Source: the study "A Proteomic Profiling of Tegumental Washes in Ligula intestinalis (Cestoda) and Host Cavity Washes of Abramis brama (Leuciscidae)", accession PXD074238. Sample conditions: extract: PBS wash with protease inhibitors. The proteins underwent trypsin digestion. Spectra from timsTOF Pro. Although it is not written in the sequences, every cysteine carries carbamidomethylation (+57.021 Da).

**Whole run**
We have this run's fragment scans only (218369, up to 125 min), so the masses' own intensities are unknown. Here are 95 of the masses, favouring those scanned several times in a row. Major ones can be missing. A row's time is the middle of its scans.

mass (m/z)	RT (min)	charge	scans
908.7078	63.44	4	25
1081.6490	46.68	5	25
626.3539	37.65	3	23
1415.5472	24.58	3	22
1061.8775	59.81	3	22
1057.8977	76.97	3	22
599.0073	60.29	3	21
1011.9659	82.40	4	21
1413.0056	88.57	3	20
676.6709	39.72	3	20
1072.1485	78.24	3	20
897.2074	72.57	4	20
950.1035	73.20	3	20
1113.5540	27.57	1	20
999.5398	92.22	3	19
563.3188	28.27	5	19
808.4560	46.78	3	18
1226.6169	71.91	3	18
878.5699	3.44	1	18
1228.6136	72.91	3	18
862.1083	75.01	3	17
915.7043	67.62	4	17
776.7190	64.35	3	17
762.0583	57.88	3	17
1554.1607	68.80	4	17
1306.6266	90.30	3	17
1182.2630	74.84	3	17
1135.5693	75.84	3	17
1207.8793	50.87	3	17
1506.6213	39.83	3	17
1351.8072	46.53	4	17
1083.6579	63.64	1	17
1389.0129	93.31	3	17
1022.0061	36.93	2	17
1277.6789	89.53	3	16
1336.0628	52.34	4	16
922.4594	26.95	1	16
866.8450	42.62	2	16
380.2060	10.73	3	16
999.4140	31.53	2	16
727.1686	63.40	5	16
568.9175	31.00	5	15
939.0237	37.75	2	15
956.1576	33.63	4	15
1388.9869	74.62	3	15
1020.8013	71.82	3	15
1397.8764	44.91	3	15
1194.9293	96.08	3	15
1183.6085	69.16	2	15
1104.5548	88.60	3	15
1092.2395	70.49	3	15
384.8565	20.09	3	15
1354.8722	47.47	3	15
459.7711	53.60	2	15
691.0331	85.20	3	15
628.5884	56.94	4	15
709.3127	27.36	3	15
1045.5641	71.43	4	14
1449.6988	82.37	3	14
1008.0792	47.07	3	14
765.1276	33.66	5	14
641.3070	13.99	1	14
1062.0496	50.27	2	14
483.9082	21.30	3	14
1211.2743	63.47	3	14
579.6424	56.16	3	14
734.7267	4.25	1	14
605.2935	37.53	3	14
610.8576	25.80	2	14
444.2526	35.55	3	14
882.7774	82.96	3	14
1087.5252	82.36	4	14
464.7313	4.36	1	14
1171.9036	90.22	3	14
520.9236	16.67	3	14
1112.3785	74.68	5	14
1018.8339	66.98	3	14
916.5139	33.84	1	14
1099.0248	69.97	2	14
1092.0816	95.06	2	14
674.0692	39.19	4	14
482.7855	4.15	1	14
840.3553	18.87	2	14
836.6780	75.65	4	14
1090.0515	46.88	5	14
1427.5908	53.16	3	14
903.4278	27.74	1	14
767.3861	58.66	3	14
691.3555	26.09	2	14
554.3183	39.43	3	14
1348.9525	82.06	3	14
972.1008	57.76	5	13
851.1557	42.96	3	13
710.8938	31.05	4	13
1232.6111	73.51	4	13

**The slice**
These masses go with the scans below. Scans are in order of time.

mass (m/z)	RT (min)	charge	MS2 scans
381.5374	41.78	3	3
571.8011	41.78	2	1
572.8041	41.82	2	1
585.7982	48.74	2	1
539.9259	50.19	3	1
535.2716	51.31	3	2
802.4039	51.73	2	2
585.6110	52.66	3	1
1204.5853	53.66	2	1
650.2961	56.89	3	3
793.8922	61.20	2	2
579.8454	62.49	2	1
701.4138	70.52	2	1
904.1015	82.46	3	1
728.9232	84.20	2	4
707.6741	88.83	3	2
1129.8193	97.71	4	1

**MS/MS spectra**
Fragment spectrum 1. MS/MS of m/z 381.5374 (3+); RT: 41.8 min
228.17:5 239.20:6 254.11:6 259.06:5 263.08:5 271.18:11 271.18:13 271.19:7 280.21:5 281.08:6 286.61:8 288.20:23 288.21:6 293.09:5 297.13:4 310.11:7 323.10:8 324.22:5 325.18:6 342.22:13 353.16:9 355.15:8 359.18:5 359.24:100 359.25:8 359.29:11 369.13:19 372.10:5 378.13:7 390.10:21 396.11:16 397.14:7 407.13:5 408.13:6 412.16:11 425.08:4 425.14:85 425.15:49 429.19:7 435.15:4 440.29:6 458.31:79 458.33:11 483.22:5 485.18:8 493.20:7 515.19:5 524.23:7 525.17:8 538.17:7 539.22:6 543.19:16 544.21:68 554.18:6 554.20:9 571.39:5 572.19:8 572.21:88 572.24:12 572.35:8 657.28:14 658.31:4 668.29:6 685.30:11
Explained peaks:
288.20 → y2 +LR
359.24 → y3 +A
458.31 → y4 +V
571.39 → y5 +I
310.11 → b3 +GHD
425.14 → b4 +D
572.21 → b5 +F
286.61 → b5++
685.30 → b6 +I
271.18 → y2-NH3
342.22 → y3-NH3
407.13 → b4-H2O
554.20 → b5-H2O
544.21 → a5
378.13 → int DDF
Candidate peptides:
1. GHDDFIVALR: very strong, 99%

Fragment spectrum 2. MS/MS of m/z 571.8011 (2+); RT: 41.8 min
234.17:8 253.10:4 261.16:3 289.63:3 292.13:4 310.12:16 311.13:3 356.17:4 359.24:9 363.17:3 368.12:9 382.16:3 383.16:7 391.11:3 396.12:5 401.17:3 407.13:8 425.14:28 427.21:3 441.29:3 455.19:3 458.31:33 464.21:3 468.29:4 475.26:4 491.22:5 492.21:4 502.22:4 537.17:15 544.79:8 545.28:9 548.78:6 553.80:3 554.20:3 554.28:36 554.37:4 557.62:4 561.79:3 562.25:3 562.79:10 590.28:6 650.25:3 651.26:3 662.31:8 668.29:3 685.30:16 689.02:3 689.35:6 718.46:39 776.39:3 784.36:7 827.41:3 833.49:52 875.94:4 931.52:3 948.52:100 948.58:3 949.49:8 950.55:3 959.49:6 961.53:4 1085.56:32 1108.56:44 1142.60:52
The same neutral mass as scan 1, at another charge and at about the same time. Shared peaks include scan 1's b3, b4, b6, y3 and y4.
Explained peaks:
359.24 → y3 +ALR
458.31 → y4 +V
718.46 → y6 +FI
833.49 → y7 +D
948.52 → y8 +D
1085.56 → y9 +H
310.12 → b3 +GHD
425.14 → b4 +D
685.30 → b6 +FI
784.36 → b7 +V
554.37 → y5-NH3
407.13 → b4-H2O
554.20 → b5-H2O
562.79 → precursor-H2O++
1142.60 → precursor
261.16 → int FI
475.26 → int DFIV
Candidate peptides:
1. GHDDFIVALR: very strong, 99%

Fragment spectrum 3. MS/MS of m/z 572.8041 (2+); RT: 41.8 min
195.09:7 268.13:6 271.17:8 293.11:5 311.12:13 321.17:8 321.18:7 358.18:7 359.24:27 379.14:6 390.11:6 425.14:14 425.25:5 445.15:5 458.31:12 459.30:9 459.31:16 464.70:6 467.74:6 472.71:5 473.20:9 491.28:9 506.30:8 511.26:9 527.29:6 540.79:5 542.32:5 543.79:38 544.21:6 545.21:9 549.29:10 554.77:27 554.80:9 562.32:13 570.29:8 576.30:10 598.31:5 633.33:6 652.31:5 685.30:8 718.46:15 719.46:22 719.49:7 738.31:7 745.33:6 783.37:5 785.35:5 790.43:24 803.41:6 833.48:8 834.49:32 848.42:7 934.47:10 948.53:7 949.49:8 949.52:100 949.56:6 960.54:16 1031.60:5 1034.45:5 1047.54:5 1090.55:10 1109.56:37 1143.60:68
Explained peaks:
359.24 → y3 +ALR
458.31 → y4 +V
718.46 → y6 +FI
833.48 → y7 +D
948.53 → y8 +D
425.14 → b4
685.30 → b6 +FI
271.17 → y2-NH3
834.49 → y7 13C
Candidate peptides:
1. GHDDFIVALR picked at isotope +2: moderate, 80%

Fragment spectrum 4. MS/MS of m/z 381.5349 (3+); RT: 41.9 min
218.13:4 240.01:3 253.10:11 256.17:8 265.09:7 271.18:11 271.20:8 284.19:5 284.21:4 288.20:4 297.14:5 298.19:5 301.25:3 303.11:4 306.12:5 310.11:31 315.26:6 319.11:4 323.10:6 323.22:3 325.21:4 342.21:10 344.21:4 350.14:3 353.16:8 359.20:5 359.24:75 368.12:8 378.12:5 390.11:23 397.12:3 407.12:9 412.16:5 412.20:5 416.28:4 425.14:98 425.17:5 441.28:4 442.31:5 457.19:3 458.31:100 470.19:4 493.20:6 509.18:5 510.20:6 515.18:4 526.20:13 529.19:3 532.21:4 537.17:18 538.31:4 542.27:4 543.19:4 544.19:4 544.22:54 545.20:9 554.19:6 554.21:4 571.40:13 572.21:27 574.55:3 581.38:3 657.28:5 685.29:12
Same neutral mass as scan 2, at another charge and at about the same time. The peaks in common include scan 2's b3, b4, b6, y3 and y4.
Explained peaks:
288.20 → y2 +LR
359.24 → y3 +A
458.31 → y4 +V
571.40 → y5 +I
310.11 → b3 +GHD
425.14 → b4 +D
572.21 → b5 +F
685.29 → b6 +I
271.18 → y2-NH3
342.21 → y3-NH3
441.28 → y4-NH3
253.10 → int HD
368.12 → int HDD
Candidate peptides:
1. GHDDFIVALR: very strong, 99%

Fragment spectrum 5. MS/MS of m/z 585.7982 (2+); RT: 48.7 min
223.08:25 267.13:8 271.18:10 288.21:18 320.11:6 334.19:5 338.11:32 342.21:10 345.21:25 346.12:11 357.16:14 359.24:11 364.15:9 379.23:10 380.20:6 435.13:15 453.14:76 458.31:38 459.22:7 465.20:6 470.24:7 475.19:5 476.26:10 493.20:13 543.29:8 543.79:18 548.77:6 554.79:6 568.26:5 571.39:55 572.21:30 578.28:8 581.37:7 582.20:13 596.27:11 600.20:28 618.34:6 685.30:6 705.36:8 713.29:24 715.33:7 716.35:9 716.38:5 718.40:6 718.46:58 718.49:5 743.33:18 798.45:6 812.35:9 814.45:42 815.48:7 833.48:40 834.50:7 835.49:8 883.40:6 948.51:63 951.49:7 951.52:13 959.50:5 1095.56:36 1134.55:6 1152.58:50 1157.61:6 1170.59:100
Against scan 1, this peptide measures about 27.99 Da heavier. The peaks in common include scan 1's y2, y3, y4 and y5. Shifted by that mass: scan 1's b3 to 338.11, b4 to 453.14, b5 to 600.20, b6 to 713.29.
Explained peaks:
288.21 → y2 +LR
359.24 → y3 +A
458.31 → y4 +V
571.39 → y5 +I
718.46 → y6 +F
833.48 → y7 +D
948.51 → y8 +D
543.29 → y9++ +H
223.08 → b2 +(+27.99)-GH
338.11 → b3 +D
453.14 → b4 +D
600.20 → b5 +F
713.29 → b6 +I
812.35 → b7 +V
883.40 → b8 +A
271.18 → y2-NH3
342.21 → y3-NH3
815.48 → y7-H2O
320.11 → b3-H2O
435.13 → b4-H2O
582.20 → b5-H2O
572.21 → a5
685.30 → a6
1170.59 → precursor
Candidate peptides:
1. (+27.99)-GHDDFIVALR: strong, 90%

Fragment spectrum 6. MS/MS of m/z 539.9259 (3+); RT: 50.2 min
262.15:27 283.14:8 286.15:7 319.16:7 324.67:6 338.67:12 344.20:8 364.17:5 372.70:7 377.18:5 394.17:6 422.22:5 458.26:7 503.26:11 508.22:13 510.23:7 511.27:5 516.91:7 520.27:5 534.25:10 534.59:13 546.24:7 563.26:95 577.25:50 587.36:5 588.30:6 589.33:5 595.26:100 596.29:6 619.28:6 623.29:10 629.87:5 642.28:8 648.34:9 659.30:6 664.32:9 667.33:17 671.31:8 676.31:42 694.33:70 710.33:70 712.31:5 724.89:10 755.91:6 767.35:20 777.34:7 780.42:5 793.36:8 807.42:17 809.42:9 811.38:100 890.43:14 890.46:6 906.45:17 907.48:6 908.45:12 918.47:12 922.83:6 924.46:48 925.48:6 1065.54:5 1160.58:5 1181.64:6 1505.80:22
Explained peaks:
262.15 → y2 +SR
377.18 → y3 +D
563.26 → y4 +W
710.33 → y5 +F
811.38 → y6 +T
924.46 → y7 +L
508.22 → b7
595.26 → b8 +S
694.33 → b9 +V
807.42 → b10 +L
908.45 → b11 +T
546.24 → y4-NH3
793.36 → y6-H2O
906.45 → y7-H2O
503.26 → y8-H2O++
577.25 → b8-H2O
676.31 → b9-H2O
338.67 → b9-H2O++
890.46 → b11-H2O
534.25 → precursor-NH3+++
534.59 → precursor-NH3+++ 13C
Candidate peptides:
1. GHGAGGASVLTFWDSR: very strong, 99%

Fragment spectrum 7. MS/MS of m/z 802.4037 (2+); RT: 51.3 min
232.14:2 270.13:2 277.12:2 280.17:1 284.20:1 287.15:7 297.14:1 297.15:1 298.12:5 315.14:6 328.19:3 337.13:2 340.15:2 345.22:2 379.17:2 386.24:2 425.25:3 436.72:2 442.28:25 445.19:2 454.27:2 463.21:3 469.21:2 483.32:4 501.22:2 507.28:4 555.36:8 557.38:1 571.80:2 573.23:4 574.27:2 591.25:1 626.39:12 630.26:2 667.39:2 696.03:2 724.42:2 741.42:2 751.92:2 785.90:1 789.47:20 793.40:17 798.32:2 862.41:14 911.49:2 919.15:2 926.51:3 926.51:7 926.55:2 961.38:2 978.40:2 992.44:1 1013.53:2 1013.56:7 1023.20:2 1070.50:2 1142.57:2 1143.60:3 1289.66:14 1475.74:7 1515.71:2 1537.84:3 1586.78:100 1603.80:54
Explained peaks:
232.14 → y2 +GR
345.22 → y3 +L
442.28 → y4 +P
555.36 → y5 +I
626.39 → y6 +A
789.47 → y7 +Y
926.51 → y8 +H
1289.66 → y11 +YEA
1475.74 → y12 +W
315.14 → b2 +QW
978.40 → b7
425.25 → y4-NH3
297.14 → b2-H2O
298.12 → b2-NH3
798.32 → b6-NH3
961.38 → b7-NH3
287.15 → a2
793.40 → precursor-H2O++
1603.80 → precursor
Candidate peptides:
1. QWYEAHYAIPLGR: very strong, 99%

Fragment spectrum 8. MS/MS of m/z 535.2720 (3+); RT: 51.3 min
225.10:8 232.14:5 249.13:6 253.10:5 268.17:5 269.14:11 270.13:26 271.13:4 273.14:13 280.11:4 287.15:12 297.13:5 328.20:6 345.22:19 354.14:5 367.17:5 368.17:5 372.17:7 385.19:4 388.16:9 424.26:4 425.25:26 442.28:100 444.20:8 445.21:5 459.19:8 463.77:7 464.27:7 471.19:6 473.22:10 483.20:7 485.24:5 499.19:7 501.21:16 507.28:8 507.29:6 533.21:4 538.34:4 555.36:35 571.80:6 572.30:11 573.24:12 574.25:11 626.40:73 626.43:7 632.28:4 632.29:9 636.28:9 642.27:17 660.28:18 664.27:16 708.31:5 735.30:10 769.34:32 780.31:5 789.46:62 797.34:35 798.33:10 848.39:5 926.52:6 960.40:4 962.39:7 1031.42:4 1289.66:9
The same neutral mass as scan 7, in a different charge state and at about the same time. Recurring here: scan 7's y2, y3, y4, y5, y6, y7, y8 and y11.
Explained peaks:
232.14 → y2 +GR
345.22 → y3 +L
442.28 → y4 +P
555.36 → y5 +I
626.40 → y6 +A
789.46 → y7 +Y
926.52 → y8 +H
463.77 → y8++
1289.66 → y11 +YEA
328.20 → y3-NH3
424.26 → y4-H2O
425.25 → y4-NH3
538.34 → y5-NH3
297.13 → b2-H2O
660.28 → b5-H2O
797.34 → b6-H2O
798.33 → b6-NH3
960.40 → b7-H2O
1031.42 → b8-H2O
287.15 → a2
372.17 → int AHY
501.21 → int YEAH
464.27 → y8++ 13C
Candidate peptides:
1. QWYEAHYAIPLGR: very strong, 99%

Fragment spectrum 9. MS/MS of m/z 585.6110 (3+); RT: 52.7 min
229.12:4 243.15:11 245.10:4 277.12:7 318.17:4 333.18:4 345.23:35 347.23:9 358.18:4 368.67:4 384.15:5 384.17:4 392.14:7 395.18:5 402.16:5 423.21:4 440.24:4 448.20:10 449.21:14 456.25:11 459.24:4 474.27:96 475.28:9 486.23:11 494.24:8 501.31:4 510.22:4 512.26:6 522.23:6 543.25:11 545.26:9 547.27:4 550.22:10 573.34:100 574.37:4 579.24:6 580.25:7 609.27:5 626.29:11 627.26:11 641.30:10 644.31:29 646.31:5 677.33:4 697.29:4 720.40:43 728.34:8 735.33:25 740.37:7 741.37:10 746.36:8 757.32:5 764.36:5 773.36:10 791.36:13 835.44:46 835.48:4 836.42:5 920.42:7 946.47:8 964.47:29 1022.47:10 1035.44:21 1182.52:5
Explained peaks:
345.23 → y3 +GLR
474.27 → y4 +E
573.34 → y5 +V
720.40 → y6 +F
835.44 → y7 +D
964.47 → y8 +E
243.15 → b2 +NK
358.18 → b3 +D
486.23 → b4 +Q
543.25 → b5 +G
644.31 → b6 +T
791.36 → b7 +F
920.42 → b8 +E
1035.44 → b9 +D
1182.52 → b10 +F
641.30 → b11++ +V
456.25 → y4-H2O
946.47 → y8-H2O
547.27 → y9-H2O++
626.29 → b6-H2O
627.26 → b6-NH3
773.36 → b7-H2O
697.29 → b12-NH3++
229.12 → int VE
277.12 → int FE
392.14 → int FED
Candidate peptides:
1. NKDQGTFEDFVEGLR: very strong, 99%

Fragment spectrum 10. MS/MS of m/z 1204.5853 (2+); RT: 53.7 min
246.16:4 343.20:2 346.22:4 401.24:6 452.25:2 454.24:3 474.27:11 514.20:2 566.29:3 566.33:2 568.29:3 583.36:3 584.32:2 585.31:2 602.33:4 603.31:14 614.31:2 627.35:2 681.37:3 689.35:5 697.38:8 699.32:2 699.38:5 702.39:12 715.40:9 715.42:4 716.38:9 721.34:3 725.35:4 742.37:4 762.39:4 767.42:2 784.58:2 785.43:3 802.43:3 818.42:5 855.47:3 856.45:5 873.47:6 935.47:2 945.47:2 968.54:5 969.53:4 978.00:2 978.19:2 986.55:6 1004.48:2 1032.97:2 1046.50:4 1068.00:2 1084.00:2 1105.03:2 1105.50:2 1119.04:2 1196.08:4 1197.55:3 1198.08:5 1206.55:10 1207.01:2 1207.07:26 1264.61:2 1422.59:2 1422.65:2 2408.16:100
Explained peaks:
246.16 → y2 +AR
474.27 → y4 +EV
603.31 → y5 +E
702.39 → y6 +V
945.47 → y9 +GAD
1046.50 → y10 +T
1422.59 → y13 +CES
1004.48 → y19++
401.24 → b4
715.40 → b7 +NSI
802.43 → b8 +S
873.47 → b9 +A
986.55 → b10 +L
585.31 → y5-H2O
697.38 → b7-H2O
855.47 → b9-H2O
856.45 → b9-NH3
968.54 → b10-H2O
969.53 → b10-NH3
1196.08 → precursor-NH3++
2408.16 → precursor
Candidate peptides:
1. ISSINSISALCESTGADVEEVAR: very strong, 99%

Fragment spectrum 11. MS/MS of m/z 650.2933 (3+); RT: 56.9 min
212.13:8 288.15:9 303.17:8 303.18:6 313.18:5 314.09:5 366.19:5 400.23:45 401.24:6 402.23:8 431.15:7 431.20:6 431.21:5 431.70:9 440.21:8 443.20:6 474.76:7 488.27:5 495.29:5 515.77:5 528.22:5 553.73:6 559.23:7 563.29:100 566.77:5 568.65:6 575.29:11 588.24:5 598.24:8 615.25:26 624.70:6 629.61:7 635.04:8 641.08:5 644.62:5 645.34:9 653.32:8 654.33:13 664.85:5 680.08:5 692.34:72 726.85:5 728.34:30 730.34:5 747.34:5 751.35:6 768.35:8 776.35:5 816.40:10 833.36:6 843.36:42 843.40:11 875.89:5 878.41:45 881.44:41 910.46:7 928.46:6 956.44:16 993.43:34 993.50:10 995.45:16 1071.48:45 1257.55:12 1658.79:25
Explained peaks:
303.17 → y3 +GAR
400.23 → y4 +P
563.29 → y5 +Y
692.34 → y6 +E
878.41 → y7 +W
993.43 → y8 +D
443.20 → b4
615.25 → b6 +DG
728.34 → b7 +L
843.36 → b8 +D
956.44 → b9 +L
1071.48 → b10 +D
1257.55 → b11 +W
431.20 → y7-NH3++
928.46 → a9
644.62 → precursor-NH3+++
431.15 → int DWE
Candidate peptides:
1. THGFDGLDLDWEYPGAR: very strong, 99%

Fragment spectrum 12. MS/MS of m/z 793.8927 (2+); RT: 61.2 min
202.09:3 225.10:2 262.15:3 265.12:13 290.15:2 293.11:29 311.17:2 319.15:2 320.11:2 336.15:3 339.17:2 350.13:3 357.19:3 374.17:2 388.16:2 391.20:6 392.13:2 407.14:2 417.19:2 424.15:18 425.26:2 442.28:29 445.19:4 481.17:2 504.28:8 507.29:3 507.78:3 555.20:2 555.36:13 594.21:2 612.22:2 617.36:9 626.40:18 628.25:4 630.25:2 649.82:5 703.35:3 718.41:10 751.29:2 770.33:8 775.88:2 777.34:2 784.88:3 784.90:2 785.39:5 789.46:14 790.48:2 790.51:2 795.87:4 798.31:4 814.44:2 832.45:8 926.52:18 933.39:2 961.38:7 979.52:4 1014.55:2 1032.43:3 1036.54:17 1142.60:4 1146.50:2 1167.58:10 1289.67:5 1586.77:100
Against scan 7, the neutral mass is about 17.02 Da lighter. Shared peaks include that scan's y4, y5, y6, y7, y8 and y11. Shifted by that mass: that scan's b7 to 961.38.
Explained peaks:
442.28 → y4
555.36 → y5 +I
626.40 → y6 +A
789.46 → y7 +Y
926.52 → y8 +H
1289.67 → y11 +YEA
798.31 → b6
961.38 → b7 +Y
1032.43 → b8 +A
425.26 → y4-NH3
770.33 → a6
933.39 → a7
784.88 → precursor-H2O++
1586.77 → precursor
Candidate peptides:
1. (-17.03)-QWYEAHYAIPLGR: very strong, 99%

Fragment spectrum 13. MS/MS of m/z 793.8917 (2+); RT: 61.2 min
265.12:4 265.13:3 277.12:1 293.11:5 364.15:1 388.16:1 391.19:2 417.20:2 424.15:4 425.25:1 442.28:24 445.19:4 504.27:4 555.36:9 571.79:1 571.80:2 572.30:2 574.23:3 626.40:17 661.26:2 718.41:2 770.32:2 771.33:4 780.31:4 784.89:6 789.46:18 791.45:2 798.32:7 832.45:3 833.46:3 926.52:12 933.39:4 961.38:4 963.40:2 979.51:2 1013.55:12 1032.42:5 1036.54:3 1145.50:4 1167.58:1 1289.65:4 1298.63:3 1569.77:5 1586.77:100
The same precursor as scan 12 and at about the same time. Recurring here: scan 12's b7, b8, y4, y5, y6, y7, y8 and y11.
Explained peaks:
442.28 → y4
555.36 → y5 +I
626.40 → y6 +A
789.46 → y7 +Y
926.52 → y8 +H
1289.65 → y11 +YEA
661.26 → b5
798.32 → b6 +H
961.38 → b7 +Y
1032.42 → b8 +A
1145.50 → b9 +I
425.25 → y4-NH3
780.31 → b6-H2O
770.32 → a6
933.39 → a7
784.89 → precursor-H2O++
1586.77 → precursor
Candidate peptides:
1. (-17.03)-QWYEAHYAIPLGR: very strong, 99%

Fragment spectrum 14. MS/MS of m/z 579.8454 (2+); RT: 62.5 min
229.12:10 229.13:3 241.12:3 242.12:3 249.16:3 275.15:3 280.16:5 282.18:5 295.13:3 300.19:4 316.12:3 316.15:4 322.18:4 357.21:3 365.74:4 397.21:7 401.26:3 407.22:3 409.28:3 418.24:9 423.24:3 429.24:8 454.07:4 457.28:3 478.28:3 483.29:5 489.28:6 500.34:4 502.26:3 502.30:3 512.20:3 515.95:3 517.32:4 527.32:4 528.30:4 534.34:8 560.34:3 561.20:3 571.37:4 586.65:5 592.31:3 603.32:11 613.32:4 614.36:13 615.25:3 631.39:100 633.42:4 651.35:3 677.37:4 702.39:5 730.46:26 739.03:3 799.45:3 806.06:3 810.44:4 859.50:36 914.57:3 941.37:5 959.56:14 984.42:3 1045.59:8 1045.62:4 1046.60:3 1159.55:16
Explained peaks:
322.18 → y2 +FR
534.34 → y4 +VL
631.39 → y5 +P
730.46 → y6 +V
365.74 → y6++
859.50 → y7 +E
1045.62 → y9 +SV
300.19 → b3 +LSV
429.24 → b4 +E
528.30 → b5 +V
418.24 → y3-NH3
517.32 → y4-NH3
614.36 → y5-NH3
282.18 → b3-H2O
409.28 → int VPVL
Candidate peptides:
1. LSVEVPVLFR: very strong, 99%

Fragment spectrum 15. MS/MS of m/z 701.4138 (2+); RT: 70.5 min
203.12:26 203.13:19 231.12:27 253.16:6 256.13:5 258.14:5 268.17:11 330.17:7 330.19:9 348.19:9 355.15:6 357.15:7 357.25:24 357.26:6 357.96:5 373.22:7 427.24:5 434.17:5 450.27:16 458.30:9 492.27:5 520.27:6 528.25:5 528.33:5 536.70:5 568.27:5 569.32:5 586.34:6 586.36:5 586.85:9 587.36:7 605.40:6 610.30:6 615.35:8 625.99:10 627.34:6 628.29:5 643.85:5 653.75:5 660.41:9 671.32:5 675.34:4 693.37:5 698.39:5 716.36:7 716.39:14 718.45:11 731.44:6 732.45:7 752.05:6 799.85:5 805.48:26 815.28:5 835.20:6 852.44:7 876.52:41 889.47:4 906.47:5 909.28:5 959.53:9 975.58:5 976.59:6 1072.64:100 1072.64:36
Explained peaks:
357.25 → y3 +PLK
458.30 → y4 +T
718.45 → y6 +LF
805.48 → y7 +S
876.52 → y8 +A
975.58 → y9 +V
1072.64 → y10 +P
586.36 → y11++ +V
231.12 → b2 +MV
330.19 → b3 +V
427.24 → b4 +P
587.36 → y5-H2O
203.12 → a2
268.17 → int PVA
348.19 → int SLF
615.35 → int PVASLF
Candidate peptides:
1. MVVPVASLFTPLK: very strong, 99%

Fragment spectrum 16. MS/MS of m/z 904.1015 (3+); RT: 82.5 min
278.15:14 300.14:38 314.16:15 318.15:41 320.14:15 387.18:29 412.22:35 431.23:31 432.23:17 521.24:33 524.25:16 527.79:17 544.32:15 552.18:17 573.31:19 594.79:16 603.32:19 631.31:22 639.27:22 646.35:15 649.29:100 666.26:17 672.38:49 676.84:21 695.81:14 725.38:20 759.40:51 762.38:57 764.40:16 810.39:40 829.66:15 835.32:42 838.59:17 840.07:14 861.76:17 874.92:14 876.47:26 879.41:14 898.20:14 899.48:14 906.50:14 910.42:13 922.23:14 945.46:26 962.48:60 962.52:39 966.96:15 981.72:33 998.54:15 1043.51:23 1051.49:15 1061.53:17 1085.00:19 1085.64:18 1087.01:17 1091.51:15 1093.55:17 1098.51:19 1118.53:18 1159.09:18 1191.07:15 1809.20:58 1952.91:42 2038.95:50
Explained peaks: no assignments
Candidate peptides: unassigned

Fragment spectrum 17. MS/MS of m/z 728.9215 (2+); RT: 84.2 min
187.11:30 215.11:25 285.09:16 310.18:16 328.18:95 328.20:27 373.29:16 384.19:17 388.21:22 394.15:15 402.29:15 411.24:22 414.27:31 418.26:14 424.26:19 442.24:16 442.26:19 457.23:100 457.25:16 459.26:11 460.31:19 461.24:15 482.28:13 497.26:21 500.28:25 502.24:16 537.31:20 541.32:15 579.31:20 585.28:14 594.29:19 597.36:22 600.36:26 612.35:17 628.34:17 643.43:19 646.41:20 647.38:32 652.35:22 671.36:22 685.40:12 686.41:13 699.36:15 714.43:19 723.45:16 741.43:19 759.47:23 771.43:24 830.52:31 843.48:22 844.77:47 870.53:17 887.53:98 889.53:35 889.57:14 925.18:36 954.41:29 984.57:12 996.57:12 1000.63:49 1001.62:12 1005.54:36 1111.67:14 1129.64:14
Explained peaks:
373.29 → y3 +ILK
460.31 → y4 +S
759.47 → y6 +LW
830.52 → y7 +A
887.53 → y8 +G
1000.63 → y9 +I
1129.64 → y10 +E
215.11 → b2 +DV
328.18 → b3 +L
457.23 → b4 +E
1111.67 → y10-H2O
310.18 → b3-H2O
500.28 → int LWSI
Candidate peptides:
1. DVLEIGALWSILK: very strong, 99%

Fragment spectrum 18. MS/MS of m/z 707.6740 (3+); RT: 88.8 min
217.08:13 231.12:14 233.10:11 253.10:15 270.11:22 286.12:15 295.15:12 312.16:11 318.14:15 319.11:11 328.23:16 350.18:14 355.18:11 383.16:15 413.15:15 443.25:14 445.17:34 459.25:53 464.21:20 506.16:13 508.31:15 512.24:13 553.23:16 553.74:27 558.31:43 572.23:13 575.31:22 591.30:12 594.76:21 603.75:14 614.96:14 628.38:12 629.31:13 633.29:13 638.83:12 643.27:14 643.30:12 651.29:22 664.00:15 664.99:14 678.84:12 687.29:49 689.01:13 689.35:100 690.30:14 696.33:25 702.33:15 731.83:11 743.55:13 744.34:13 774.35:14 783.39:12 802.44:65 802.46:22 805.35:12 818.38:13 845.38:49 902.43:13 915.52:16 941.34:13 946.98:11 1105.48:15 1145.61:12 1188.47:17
Explained peaks:
459.25 → y3 +FHR
558.31 → y4 +V
689.35 → y5 +M
802.44 → y6 +I
915.52 → y7 +L
946.98 → y16++
664.00 → y17+++ +P
445.17 → b4
687.29 → b6 +LE
295.15 → y2-NH3
1188.47 → b11-H2O
443.25 → int ESLI
Candidate peptides:
1. MPSELETAMESLIMVFHR: strong, 90%

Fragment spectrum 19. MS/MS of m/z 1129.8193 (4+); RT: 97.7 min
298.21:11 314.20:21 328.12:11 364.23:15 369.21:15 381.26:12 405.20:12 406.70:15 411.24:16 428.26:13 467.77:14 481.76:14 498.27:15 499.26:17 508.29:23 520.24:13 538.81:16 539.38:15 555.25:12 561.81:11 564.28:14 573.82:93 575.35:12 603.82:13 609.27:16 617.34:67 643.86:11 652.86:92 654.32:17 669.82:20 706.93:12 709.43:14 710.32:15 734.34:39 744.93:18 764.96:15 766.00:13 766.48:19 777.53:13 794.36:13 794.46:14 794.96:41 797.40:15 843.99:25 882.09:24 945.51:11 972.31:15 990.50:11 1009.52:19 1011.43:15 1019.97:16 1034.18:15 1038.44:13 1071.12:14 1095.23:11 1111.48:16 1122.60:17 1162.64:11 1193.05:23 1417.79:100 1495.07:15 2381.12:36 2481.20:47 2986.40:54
Explained peaks:
734.34 → y5
555.25 → y8++ +PYD
2481.20 → y20
882.09 → y21+++ +Y
2986.40 → y24 +GVW
1095.23 → y27+++ +ALL
369.21 → b4
498.27 → b5 +E
1417.79 → b14
794.36 → b8-NH3
990.50 → b10-NH3
298.21 → int ILA
Candidate peptides:
1. SAPLEQNAPVILALLGVWYVN(+0.98)FFQAETHALLPYDQYMHR: very weak, 15%
2. SAPLEQNAPVILALLGVWYVNFFQAETHALLPYDQYMHR picked at isotope +1: very weak, 15%
3. SAPLEQN(+0.98)APVILALLGVWYVNFFQAETHALLPYDQYMHR: very weak, 10%
4. SAPLEQNAPVILALLGVWYVNFFQ(+0.98)AETHALLPYDQYMHR: very weak, 5%

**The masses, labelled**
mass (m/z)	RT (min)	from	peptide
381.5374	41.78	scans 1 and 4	GHDDFIVALR
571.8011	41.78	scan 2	GHDDFIVALR
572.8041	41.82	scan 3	GHDDFIVALR picked at isotope +2 (uncertain)
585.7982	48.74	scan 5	(+27.99)-GHDDFIVALR
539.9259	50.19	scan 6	GHGAGGASVLTFWDSR
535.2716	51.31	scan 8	QWYEAHYAIPLGR
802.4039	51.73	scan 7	QWYEAHYAIPLGR
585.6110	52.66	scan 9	NKDQGTFEDFVEGLR
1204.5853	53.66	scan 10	ISSINSISALCESTGADVEEVAR
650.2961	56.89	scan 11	THGFDGLDLDWEYPGAR
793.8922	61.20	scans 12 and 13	(-17.03)-QWYEAHYAIPLGR
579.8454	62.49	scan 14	LSVEVPVLFR
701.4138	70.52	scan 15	MVVPVASLFTPLK
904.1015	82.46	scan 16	unknown
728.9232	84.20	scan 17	DVLEIGALWSILK
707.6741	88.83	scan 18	MPSELETAMESLIMVFHR
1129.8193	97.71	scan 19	SAPLEQNAPVILALLGVWYVN(+0.98)FFQAETHALLPYDQYMHR (only a guess)